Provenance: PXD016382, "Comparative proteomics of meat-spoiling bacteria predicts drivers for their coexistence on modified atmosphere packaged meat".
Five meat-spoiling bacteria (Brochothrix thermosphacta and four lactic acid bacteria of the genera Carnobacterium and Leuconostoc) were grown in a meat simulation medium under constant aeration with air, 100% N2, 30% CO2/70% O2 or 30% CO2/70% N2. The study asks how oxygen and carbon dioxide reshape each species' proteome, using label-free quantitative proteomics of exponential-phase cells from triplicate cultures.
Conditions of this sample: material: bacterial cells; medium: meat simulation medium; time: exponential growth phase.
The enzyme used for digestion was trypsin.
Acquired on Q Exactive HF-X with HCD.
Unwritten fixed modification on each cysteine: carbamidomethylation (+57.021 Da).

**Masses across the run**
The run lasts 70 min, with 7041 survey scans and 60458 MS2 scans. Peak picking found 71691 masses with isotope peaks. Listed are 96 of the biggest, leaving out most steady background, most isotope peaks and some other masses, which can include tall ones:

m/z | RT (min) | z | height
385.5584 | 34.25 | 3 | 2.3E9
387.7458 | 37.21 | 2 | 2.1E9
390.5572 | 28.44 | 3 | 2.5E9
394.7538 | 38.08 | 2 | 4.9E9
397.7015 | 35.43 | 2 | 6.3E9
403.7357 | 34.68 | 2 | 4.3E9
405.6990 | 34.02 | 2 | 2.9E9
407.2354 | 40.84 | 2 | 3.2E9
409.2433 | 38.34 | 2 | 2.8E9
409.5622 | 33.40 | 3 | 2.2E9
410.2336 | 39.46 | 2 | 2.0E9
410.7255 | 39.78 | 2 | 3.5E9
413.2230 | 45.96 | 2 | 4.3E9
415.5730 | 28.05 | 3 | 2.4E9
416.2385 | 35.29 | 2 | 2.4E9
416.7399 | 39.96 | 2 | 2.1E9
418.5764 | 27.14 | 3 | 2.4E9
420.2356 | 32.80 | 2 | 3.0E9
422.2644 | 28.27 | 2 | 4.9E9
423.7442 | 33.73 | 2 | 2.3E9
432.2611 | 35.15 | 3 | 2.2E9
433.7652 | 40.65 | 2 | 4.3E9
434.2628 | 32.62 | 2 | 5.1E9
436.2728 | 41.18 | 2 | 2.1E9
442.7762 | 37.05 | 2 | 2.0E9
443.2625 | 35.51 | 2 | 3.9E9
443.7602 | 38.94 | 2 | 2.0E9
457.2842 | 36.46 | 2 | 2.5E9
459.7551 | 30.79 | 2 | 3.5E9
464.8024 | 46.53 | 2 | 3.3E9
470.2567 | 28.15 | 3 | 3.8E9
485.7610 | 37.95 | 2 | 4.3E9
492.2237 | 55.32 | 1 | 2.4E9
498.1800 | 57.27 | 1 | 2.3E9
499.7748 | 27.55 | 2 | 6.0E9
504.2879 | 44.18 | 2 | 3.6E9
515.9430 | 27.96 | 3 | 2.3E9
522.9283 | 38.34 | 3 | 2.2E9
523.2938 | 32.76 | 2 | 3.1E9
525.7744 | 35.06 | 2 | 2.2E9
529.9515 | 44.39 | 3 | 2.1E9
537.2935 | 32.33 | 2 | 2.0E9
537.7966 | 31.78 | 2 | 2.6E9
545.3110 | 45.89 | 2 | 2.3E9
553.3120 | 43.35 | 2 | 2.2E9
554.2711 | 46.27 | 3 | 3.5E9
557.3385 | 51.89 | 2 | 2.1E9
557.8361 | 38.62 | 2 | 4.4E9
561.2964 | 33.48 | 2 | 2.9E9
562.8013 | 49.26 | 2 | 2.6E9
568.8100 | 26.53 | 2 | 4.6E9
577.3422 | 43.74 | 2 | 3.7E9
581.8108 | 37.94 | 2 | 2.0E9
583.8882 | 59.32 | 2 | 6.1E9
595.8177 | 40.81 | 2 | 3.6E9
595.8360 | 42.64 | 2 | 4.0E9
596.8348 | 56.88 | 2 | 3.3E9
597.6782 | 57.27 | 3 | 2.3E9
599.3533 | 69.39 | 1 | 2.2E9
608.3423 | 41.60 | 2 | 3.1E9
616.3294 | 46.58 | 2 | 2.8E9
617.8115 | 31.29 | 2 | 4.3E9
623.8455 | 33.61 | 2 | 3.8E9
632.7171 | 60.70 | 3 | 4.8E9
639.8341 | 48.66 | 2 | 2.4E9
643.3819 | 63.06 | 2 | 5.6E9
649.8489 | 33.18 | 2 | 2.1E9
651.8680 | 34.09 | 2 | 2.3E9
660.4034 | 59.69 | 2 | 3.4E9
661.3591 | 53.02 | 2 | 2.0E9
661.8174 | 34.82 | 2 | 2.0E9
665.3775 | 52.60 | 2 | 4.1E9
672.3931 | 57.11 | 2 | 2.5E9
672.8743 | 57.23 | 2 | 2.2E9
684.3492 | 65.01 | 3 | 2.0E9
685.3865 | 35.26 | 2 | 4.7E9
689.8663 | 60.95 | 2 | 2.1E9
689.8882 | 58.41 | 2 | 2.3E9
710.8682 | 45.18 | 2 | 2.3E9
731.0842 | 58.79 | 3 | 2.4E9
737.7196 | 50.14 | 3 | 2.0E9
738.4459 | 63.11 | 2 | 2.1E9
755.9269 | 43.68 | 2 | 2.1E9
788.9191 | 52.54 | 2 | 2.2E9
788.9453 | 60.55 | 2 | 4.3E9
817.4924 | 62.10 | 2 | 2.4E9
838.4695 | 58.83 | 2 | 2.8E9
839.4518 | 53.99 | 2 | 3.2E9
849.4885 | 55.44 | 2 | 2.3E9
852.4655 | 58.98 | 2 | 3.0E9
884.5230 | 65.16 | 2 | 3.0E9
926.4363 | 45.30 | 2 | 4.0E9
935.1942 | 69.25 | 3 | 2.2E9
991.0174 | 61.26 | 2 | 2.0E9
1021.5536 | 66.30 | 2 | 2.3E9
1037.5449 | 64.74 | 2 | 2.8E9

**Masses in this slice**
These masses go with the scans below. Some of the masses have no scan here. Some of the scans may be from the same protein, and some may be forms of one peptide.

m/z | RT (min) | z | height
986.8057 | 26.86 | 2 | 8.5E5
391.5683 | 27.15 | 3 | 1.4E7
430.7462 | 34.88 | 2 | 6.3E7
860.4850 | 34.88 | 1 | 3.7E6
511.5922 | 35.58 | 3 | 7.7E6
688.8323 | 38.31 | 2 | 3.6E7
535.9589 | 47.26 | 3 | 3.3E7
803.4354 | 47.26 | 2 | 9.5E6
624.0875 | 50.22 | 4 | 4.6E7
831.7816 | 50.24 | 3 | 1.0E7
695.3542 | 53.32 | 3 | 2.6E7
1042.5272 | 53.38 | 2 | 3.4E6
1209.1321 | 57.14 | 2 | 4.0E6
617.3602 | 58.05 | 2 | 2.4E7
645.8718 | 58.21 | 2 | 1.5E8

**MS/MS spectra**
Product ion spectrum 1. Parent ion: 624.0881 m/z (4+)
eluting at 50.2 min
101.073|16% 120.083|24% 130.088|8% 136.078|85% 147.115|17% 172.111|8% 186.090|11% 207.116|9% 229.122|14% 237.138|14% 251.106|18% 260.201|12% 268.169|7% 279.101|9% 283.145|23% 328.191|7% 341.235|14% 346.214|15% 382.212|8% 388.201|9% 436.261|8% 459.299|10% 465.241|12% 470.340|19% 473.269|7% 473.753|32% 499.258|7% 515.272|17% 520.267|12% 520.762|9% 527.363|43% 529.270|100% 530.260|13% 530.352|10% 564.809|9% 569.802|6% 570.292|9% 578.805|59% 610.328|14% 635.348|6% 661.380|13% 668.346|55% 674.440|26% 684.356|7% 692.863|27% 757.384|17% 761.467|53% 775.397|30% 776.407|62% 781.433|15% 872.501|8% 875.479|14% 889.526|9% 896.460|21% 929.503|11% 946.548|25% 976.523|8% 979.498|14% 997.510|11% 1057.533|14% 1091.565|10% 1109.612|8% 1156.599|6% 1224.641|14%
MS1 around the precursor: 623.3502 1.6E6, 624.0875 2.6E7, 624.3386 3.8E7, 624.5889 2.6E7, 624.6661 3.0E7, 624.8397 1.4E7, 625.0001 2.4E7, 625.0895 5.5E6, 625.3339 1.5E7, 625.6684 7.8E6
Candidates:
#1 VHVHSNTPGQVIDYGQSFGPLLK | 0.99
From: Putative enzyme structurally related to dihydroxyacetone/glyceraldehyde kinase (yloV, A0A2X0SGJ7)
Annotation:
147.115  y1 +K
260.201  y2 +L
470.340  y4 +PL
527.363  y5 +G
674.440  y6 +F
761.467  y7 +S
889.526  y8 +Q
946.548  y9 +G
1109.612  y10 +Y
1224.641  y11 +D
237.138  b2 +VH
473.269  b4 +VH
775.397  b7 +SNT
388.201  b7++
465.241  b9++ +PG
1057.533  b10 +Q
529.270  b10++
1156.599  b11 +V
578.805  b11++
635.348  b12++ +I
692.863  b13++ +D
130.088  y1-NH3
872.501  y8-NH3
436.261  y8-H2O++
757.384  b7-H2O
520.267  b10-H2O++
520.762  b10-NH3++
569.802  b11-H2O++
570.292  b11-NH3++
186.090  internal-GQ
229.122  internal-ID
251.106  internal-DY-CO
268.169  internal-GPL
279.101  internal-DY
283.145  internal-PGQ
328.191  internal-VID
382.212  internal-PGQV
610.328  internal-PGQVID
101.073  immonium Q
120.083  immonium F
136.078  immonium Y
Apparently also in the isolation window: RIAPDDIDTVDMAIGAAK/3 at m/z 624.67, with b3 341.235, y4 346.214, y5 459.299, y7 661.380, b6 668.346, y8 776.407, b7 781.433, y9 875.479, b8 896.460, y10 976.523, b9 997.510

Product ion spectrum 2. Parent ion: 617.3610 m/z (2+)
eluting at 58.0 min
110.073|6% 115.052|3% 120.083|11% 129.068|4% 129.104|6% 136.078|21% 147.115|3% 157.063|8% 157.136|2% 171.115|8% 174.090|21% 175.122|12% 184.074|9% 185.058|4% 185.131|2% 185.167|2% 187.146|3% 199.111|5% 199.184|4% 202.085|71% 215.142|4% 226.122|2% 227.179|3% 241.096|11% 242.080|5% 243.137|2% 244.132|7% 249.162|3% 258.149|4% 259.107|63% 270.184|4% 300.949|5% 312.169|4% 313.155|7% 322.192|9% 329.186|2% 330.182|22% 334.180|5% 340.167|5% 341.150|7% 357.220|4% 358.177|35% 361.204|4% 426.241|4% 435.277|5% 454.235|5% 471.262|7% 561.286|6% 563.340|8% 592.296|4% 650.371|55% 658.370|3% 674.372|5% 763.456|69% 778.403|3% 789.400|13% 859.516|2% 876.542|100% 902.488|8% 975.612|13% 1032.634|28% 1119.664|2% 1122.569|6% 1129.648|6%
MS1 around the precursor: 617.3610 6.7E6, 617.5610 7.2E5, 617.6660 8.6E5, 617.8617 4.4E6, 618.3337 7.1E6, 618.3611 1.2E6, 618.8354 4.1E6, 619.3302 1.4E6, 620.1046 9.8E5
Candidates:
#1 NSGVILSQLFR | 0.95
#2 NSGVILSQIFR | 0.05
These differ only by I and L, which have the same mass.
From: Putative enzyme structurally related to dihydroxyacetone/glyceraldehyde kinase (yloV, A0A2X0SGJ7)
Annotation (top candidate):
175.122  y1 +R
322.192  y2 +F
435.277  y3 +L
563.340  y4 +Q
650.371  y5 +S
763.456  y6 +L
876.542  y7 +I
975.612  y8 +V
1032.634  y9 +G
1119.664  y10 +S
202.085  b2 +NS
259.107  b3 +G
358.177  b4 +V
471.262  b5 +I
859.516  y7-NH3
184.074  b2-H2O
185.058  b2-NH3
241.096  b3-H2O
242.080  b3-NH3
340.167  b4-H2O
341.150  b4-NH3
454.235  b5-NH3
174.090  a2
330.182  a4
199.184  internal-IL-CO
226.122  internal-SGV-H2O
227.179  internal-IL
244.132  internal-SGV
270.184  internal-GVI
329.186  internal-LSQ
357.220  internal-SGVI
120.083  immonium F

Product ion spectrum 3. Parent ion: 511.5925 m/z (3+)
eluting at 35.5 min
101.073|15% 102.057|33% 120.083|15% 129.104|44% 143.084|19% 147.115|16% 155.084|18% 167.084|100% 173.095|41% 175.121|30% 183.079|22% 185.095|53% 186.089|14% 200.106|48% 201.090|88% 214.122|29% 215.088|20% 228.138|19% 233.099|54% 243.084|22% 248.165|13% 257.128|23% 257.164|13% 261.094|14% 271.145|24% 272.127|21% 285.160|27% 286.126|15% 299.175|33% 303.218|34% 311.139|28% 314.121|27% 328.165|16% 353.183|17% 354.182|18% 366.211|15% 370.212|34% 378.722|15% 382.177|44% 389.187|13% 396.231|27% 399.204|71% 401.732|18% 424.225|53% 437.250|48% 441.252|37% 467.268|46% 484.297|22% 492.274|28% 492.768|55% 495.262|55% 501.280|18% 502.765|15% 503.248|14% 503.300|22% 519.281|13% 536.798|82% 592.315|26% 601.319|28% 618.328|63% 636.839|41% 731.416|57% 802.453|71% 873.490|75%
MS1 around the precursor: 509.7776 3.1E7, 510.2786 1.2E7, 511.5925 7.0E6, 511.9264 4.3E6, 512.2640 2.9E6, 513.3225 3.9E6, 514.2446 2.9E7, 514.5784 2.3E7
Candidates:
#1 EMAEAQAALDAEKR | 0.99
From: Membrane protein insertase YidC (oxaAA, A0A2X0SB37)
Annotation:
175.121  y1 +R
303.218  y2 +K
503.300  y4 +AE
618.328  y5 +D
731.416  y6 +L
366.211  y6++
802.453  y7 +A
401.732  y7++
873.490  y8 +A
437.250  y8++
501.280  y9++ +Q
536.798  y10++ +A
601.319  y11++ +E
636.839  y12++ +A
261.094  b2 +EM
492.274  y9-H2O++
492.768  y9-NH3++
592.315  y11-H2O++
243.084  b2-H2O
314.121  b3-H2O
102.057  a1
233.099  a2
143.084  internal-AA
173.095  internal-AE-CO
183.079  internal-AE-H2O
200.106  internal-AQ
201.090  internal-AE
271.145  internal-AQA
272.127  internal-AEA
101.073  immonium Q

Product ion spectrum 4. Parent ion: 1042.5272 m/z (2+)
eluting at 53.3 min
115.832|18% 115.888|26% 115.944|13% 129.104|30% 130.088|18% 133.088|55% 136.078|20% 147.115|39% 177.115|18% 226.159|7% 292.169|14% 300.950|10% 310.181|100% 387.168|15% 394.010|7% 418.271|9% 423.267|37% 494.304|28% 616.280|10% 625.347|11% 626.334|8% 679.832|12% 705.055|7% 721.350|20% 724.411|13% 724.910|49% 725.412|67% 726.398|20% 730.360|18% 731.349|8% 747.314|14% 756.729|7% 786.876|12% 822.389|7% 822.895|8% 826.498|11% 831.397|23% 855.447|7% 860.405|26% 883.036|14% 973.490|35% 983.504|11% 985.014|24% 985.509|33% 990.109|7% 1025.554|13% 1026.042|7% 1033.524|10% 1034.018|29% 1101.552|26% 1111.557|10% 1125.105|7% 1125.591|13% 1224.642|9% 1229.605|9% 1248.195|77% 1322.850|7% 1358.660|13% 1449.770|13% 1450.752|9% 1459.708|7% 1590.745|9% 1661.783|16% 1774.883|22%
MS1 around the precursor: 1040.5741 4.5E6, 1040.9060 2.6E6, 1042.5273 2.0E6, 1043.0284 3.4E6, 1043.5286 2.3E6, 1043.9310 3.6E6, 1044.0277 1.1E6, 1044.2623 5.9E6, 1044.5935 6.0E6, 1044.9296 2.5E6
Candidates:
#1 DRDTQMLLQQETMALYK | 0.99
From: Membrane protein insertase YidC (oxaAA, A0A2X0SB37)
Annotation:
147.115  y1 +K
310.181  y2 +Y
423.267  y3 +L
494.304  y4 +A
625.347  y5 +M
726.398  y6 +T
855.447  y7 +E
983.504  y8 +Q
1111.557  y9 +Q
1224.642  y10 +L
985.014  y16++
387.168  b3 +DRD
616.280  b5 +TQ
747.314  b6 +M
860.405  b7 +L
973.490  b8 +L
1101.552  b9 +Q
1229.605  b10 +Q
1358.660  b11 +E
679.832  b11++
1459.708  b12 +T
730.360  b12++
1590.745  b13 +M
1661.783  b14 +A
831.397  b14++
1774.883  b15 +L
129.104  y1-H2O
130.088  y1-NH3
292.169  y2-H2O
1450.752  y12-H2O
721.350  b12-H2O++
786.876  b13-H2O++
822.389  b14-H2O++
1033.524  prec-H2O++
1034.018  prec-NH3++
136.078  immonium Y
822.895  b14-H2O++ isotope
985.509  y16++ isotope

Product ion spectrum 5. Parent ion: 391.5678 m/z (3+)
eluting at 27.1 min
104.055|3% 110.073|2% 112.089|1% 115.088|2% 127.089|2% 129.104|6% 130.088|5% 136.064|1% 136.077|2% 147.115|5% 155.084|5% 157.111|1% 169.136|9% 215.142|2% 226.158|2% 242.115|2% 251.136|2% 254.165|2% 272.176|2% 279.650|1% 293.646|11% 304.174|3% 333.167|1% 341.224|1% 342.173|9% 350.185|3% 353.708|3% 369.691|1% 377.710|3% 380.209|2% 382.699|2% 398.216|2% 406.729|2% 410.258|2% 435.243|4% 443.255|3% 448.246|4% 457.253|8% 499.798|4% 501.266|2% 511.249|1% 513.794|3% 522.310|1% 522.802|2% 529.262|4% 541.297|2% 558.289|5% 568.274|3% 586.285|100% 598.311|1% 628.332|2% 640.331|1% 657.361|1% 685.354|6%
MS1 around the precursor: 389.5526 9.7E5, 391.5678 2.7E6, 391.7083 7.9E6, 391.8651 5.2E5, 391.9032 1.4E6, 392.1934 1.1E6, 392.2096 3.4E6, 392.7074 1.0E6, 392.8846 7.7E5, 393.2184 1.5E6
Candidates:
#1 RREEQLTLK | 0.90
From: Membrane protein insertase YidC (oxaAA, A0A2X0SB37)
Annotation:
147.115  y1 +K
157.111  b2++ +RR
350.185  b5++ +EEQ
406.729  b6++ +L
457.253  b7++ +T
513.794  b8++ +L
129.104  y1-H2O
130.088  y1-NH3
398.216  b6-NH3++
448.246  b7-H2O++
112.089  immonium R-NH3

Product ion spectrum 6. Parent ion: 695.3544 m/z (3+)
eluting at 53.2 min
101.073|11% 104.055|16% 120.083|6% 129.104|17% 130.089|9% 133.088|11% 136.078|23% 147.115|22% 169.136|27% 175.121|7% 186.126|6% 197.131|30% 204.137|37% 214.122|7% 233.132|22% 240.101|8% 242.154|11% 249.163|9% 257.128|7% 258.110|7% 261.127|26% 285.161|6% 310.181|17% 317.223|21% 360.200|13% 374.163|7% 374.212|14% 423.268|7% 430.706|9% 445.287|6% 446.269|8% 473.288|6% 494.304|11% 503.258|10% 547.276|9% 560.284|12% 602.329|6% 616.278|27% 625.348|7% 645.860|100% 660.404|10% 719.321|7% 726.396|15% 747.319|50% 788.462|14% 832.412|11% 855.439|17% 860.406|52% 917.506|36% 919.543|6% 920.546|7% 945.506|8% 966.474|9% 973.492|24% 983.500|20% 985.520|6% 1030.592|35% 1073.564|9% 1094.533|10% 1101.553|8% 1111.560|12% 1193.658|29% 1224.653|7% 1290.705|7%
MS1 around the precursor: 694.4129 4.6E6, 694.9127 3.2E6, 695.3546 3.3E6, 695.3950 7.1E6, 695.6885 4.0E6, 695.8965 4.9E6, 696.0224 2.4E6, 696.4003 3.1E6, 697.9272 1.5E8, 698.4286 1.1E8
Same neutral mass as scan 4, at another charge and at about the same time. The peaks in common include that scan's y3, y4, y5, y6, y7, y8, y9 and y10.
Candidates:
#1 DRDTQMLLQQETMALYK | 0.99
From: Membrane protein insertase YidC (oxaAA, A0A2X0SB37)
Annotation:
147.115  y1 +K
310.181  y2 +Y
423.268  y3 +L
494.304  y4 +A
625.348  y5 +M
726.396  y6 +T
855.439  y7 +E
983.500  y8 +Q
1111.560  y9 +Q
1224.653  y10 +L
616.278  b5
747.319  b6 +M
374.163  b6++
860.406  b7 +L
430.706  b7++
973.492  b8 +L
1101.553  b9 +Q
129.104  y1-H2O
130.089  y1-NH3
966.474  y8-NH3
1094.533  y9-NH3
547.276  y9-H2O++
719.321  a6
832.412  a7
101.073  immonium Q
104.055  immonium M
136.078  immonium Y
Apparently also in the isolation window: VPYLEQTLEIGK/2 at m/z 695.39, with b2 197.131, y2 204.137, y3 317.223, b3 360.200, y4 446.269, b5 602.329, y6 660.404, y7 788.462, y8 917.506, y9 1030.592, b9 1073.564, y10 1193.658, y11 1290.705

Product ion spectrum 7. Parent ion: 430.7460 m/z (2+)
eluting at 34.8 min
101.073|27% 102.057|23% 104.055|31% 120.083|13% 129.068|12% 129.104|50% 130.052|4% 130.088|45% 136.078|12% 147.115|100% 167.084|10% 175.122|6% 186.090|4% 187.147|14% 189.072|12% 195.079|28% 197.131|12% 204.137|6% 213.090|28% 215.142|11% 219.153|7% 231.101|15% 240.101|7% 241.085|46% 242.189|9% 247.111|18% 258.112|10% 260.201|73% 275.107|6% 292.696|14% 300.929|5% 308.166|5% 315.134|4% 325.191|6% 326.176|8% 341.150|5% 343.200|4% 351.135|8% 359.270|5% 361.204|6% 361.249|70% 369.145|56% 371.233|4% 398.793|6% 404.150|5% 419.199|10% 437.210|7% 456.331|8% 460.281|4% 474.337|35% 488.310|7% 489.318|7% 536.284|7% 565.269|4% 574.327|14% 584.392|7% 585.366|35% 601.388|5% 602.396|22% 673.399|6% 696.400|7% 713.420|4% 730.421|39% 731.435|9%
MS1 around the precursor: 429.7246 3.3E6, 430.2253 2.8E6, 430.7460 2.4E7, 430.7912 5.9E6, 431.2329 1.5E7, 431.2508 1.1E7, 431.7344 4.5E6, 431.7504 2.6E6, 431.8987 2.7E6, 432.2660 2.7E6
Candidates:
#1 EEQLTLK | 0.98
From: Membrane protein insertase YidC (oxaAA, A0A2X0SB37)
Annotation:
147.115  y1 +K
260.201  y2 +L
361.249  y3 +T
474.337  y4 +L
602.396  y5 +Q
731.435  y6 +E
129.104  y1-H2O
130.088  y1-NH3
242.189  y2-H2O
585.366  y5-NH3
292.696  y5-H2O++
241.085  b2-H2O
369.145  b3-H2O
102.057  a1
231.101  a2
187.147  internal-LT-CO
197.131  internal-LT-H2O
215.142  internal-LT
240.101  internal-EQ-H2O
258.112  internal-EQ
325.191  internal-QLT-H2O
343.200  internal-QLT
101.073  immonium Q

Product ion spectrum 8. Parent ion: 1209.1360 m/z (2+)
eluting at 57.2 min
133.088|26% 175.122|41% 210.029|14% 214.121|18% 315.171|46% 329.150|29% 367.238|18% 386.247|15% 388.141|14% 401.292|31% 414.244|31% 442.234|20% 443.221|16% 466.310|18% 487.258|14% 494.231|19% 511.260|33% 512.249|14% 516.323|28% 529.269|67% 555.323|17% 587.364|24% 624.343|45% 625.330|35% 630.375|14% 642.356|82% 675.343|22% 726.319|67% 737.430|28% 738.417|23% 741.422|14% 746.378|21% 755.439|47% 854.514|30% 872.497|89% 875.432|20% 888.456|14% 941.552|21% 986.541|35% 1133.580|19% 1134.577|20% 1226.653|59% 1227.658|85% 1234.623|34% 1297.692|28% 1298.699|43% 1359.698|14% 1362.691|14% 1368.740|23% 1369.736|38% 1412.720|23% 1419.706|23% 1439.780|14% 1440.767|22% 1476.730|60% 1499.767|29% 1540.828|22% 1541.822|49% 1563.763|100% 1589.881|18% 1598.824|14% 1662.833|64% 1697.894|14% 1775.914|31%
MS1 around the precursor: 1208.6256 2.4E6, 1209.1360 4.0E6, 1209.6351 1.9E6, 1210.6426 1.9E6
Candidates:
#1 SLNVDIIVSGGQTM[Oxidation]NPSTADLLR | 0.99
From: Putative enzyme structurally related to dihydroxyacetone/glyceraldehyde kinase (yloV, A0A2X0SGJ7)
Annotation:
175.122  y1 +R
401.292  y3 +LL
516.323  y4 +D
587.364  y5 +A
872.497  y8 +PST
986.541  y9 +N
1133.580  y10 +M[Oxidation]
1234.623  y11 +T
1362.691  y12 +Q
1419.706  y13 +G
1476.730  y14 +G
1563.763  y15 +S
1662.833  y16 +V
1775.914  y17 +I
888.456  y17++
315.171  b3 +SLN
414.244  b4 +V
529.269  b5 +D
642.356  b6 +I
755.439  b7 +I
854.514  b8 +V
941.552  b9 +S
1499.767  y15-CH4SO
511.260  b5-H2O
512.249  b5-NH3
624.343  b6-H2O
625.330  b6-NH3
737.430  b7-H2O
738.417  b7-NH3
386.247  a4
214.121  internal-NV
329.150  internal-NVD
442.234  internal-LNVD
1134.577  y10 isotope
Apparently also in the isolation window: AIEEEFGVTAAAPVAAAAAGAAAEEK/2 at m/z 1208.12, with b4 443.221, y7 675.343, y8 746.378, b8 875.432, y14 1226.653, y15 1297.692, y16 1368.740, y18 1540.828, b17 1598.824

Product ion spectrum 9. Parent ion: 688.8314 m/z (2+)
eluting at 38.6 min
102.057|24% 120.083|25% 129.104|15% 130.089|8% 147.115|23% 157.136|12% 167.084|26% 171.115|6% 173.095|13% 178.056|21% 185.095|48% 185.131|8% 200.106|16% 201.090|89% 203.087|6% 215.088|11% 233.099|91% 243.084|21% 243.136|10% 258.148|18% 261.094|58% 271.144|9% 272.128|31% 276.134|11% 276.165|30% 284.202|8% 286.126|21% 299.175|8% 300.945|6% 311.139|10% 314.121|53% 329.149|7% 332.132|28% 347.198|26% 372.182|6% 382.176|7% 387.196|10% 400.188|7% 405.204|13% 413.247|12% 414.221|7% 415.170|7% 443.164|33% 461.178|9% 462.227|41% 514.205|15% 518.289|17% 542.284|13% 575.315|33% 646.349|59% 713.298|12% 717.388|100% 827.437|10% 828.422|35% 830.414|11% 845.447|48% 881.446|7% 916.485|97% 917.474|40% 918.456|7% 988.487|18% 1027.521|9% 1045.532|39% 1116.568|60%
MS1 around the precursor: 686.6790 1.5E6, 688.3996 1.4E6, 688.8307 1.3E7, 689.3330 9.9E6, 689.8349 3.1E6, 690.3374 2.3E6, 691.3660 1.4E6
Against scan 3, the neutral mass is about 156.11 Da lighter. Recurring here: scan 3's b2. Shifted by that mass: scan 3's y2 to 147.115 (y1 here), y4 to 347.198 (y3 here), y5 to 462.227 (y4 here), y6 to 575.315 (y5 here), y7 to 646.349 (y6 here).
Candidates:
#1 EMAEAQAALDAEK | 0.99
From: Membrane protein insertase YidC (oxaAA, A0A2X0SB37)
Annotation:
147.115  y1 +K
347.198  y3 +AE
462.227  y4 +D
575.315  y5 +L
646.349  y6 +A
717.388  y7 +A
845.447  y8 +Q
916.485  y9 +A
1045.532  y10 +E
1116.568  y11 +A
261.094  b2 +EM
332.132  b3 +A
461.178  b4 +E
129.104  y1-H2O
130.089  y1-NH3
258.148  y2-H2O
827.437  y8-H2O
828.422  y8-NH3
414.221  y8-H2O++
1027.521  y10-H2O
243.084  b2-H2O
314.121  b3-H2O
443.164  b4-H2O
514.205  b5-H2O
713.298  b7-H2O
102.057  a1
233.099  a2
157.136  internal-AL-CO
173.095  internal-AE-CO
185.131  internal-AL
200.106  internal-AQ
201.090  internal-AE
203.087  internal-MA
271.144  internal-AQA
272.128  internal-AEA
311.139  internal-EAQ-H2O
329.149  internal-EAQ
400.188  internal-AEAQ

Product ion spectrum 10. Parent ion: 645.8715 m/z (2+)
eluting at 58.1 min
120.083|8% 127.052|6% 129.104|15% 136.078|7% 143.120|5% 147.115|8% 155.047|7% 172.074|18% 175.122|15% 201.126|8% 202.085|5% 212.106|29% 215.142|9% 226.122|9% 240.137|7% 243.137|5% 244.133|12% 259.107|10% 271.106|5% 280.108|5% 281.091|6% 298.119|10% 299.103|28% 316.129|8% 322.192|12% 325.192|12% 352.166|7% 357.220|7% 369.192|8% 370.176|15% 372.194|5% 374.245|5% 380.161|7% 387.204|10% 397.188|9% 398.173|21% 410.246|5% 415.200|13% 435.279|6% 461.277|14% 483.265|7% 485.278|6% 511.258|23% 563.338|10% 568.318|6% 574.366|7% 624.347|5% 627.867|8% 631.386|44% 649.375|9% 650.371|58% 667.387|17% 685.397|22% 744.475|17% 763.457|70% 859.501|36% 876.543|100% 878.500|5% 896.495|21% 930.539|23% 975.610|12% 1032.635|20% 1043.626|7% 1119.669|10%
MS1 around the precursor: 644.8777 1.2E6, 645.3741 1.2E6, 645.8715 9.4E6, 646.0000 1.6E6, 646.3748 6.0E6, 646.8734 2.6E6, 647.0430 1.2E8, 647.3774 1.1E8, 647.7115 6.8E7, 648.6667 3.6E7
Against scan 2, the neutral mass is about 57.02 Da heavier. Recurring here: scan 2's y3, y4, y5, y6, y7, y8, y9 and y10. Moved by the same mass: that scan's b2 to 259.107 (b3 here), b3 to 316.129 (b4 here), b4 to 415.200 (b5 here).
Candidates:
#1 GNSGVILSQLFR | 0.95
From: Putative enzyme structurally related to dihydroxyacetone/glyceraldehyde kinase (yloV, A0A2X0SGJ7)
Annotation:
175.122  y1 +R
322.192  y2 +F
435.279  y3 +L
563.338  y4 +Q
650.371  y5 +S
763.457  y6 +L
876.543  y7 +I
975.610  y8 +V
1032.635  y9 +G
1119.669  y10 +S
172.074  b2 +GN
259.107  b3 +S
316.129  b4 +G
415.200  b5 +V
155.047  b2-NH3
298.119  b4-H2O
299.103  b4-NH3
397.188  b5-H2O
398.173  b5-NH3
511.258  b6-NH3
624.347  b7-NH3
387.204  a5
201.126  internal-LS
202.085  internal-NS
226.122  internal-SGV-H2O
244.133  internal-SGV
357.220  internal-SGVI
120.083  immonium F

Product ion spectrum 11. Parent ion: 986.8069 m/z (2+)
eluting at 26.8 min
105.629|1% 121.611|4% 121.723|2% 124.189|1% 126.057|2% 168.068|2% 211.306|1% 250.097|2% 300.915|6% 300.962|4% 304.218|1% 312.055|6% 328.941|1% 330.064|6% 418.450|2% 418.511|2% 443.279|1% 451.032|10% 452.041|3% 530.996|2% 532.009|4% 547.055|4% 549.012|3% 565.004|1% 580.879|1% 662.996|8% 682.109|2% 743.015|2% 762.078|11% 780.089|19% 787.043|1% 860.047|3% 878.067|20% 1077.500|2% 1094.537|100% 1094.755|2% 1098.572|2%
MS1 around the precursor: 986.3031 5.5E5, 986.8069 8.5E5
Candidates: not identified

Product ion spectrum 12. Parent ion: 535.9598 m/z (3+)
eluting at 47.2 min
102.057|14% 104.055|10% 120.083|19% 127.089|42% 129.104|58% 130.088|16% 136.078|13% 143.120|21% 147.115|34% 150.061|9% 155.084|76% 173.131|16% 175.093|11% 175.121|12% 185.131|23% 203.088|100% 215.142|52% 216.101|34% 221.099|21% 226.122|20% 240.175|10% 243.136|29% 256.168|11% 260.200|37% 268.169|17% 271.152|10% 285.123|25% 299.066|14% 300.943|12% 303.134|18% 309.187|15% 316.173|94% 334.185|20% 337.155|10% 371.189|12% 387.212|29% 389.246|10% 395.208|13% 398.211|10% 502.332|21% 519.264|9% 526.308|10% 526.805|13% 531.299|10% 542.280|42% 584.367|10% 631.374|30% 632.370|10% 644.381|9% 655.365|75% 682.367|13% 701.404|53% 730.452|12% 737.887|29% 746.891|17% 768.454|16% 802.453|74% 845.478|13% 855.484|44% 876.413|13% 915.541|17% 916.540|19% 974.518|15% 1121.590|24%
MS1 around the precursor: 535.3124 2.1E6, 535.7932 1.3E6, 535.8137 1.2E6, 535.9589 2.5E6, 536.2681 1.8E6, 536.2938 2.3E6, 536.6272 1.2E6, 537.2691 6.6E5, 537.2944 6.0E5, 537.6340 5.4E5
Candidates:
#1 IENKFEDVEIEIK | 0.99
From: Putative enzyme structurally related to dihydroxyacetone/glyceraldehyde kinase (yloV, A0A2X0SGJ7)
Annotation:
147.115  y1 +K
260.200  y2 +I
389.246  y3 +E
502.332  y4 +I
631.374  y5 +E
730.452  y6 +V
845.478  y7 +D
974.518  y8 +E
1121.590  y9 +F
682.367  y11++ +NK
746.891  y12++ +E
243.136  b2 +IE
876.413  b7
129.104  y1-H2O
130.088  y1-NH3
737.887  y12-H2O++
215.142  a2
519.264  internal-ENKF
102.057  immonium E
120.083  immonium F
Apparently also in the isolation window: GPLTGLENIR/2 at m/z 535.31, with b2 155.084, y1 175.121, b3 268.169, y4 531.299, y5 644.381, y6 701.404, y7 802.453, y8 915.541

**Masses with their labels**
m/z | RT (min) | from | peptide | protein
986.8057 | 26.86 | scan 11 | unlabelled | -
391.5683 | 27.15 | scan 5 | RREEQLTLK | oxaAA
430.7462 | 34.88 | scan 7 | EEQLTLK | oxaAA
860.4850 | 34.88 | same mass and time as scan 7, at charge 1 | EEQLTLK | oxaAA
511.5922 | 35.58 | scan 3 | EMAEAQAALDAEKR | oxaAA
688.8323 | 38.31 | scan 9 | EMAEAQAALDAEK | oxaAA
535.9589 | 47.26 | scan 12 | IENKFEDVEIEIK | yloV
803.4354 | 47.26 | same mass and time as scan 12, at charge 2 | IENKFEDVEIEIK | yloV
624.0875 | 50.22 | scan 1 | VHVHSNTPGQVIDYGQSFGPLLK | yloV
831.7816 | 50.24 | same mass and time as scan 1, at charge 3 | VHVHSNTPGQVIDYGQSFGPLLK | yloV
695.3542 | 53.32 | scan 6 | DRDTQMLLQQETMALYK | oxaAA
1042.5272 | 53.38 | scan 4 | DRDTQMLLQQETMALYK | oxaAA
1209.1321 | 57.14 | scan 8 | SLNVDIIVSGGQTM[Oxidation]NPSTADLLR | yloV
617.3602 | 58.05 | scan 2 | NSGVILSQLFR | yloV
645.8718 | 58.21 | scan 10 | GNSGVILSQLFR | yloV

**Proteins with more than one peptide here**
- Scans 1, 2, 8, 10 and 12: 5 peptides of Putative enzyme structurally related to dihydroxyacetone/glyceraldehyde kinase (yloV, A0A2X0SGJ7). These scans cover residues 82-93, 286-308, 352-374 and 525-537 of its 551 residues.
- Scans 3, 4, 5, 6, 7 and 9: 5 peptides of Membrane protein insertase YidC (oxaAA, A0A2X0SB37). These scans cover residues 112-128 and 259-280 of its 295 residues.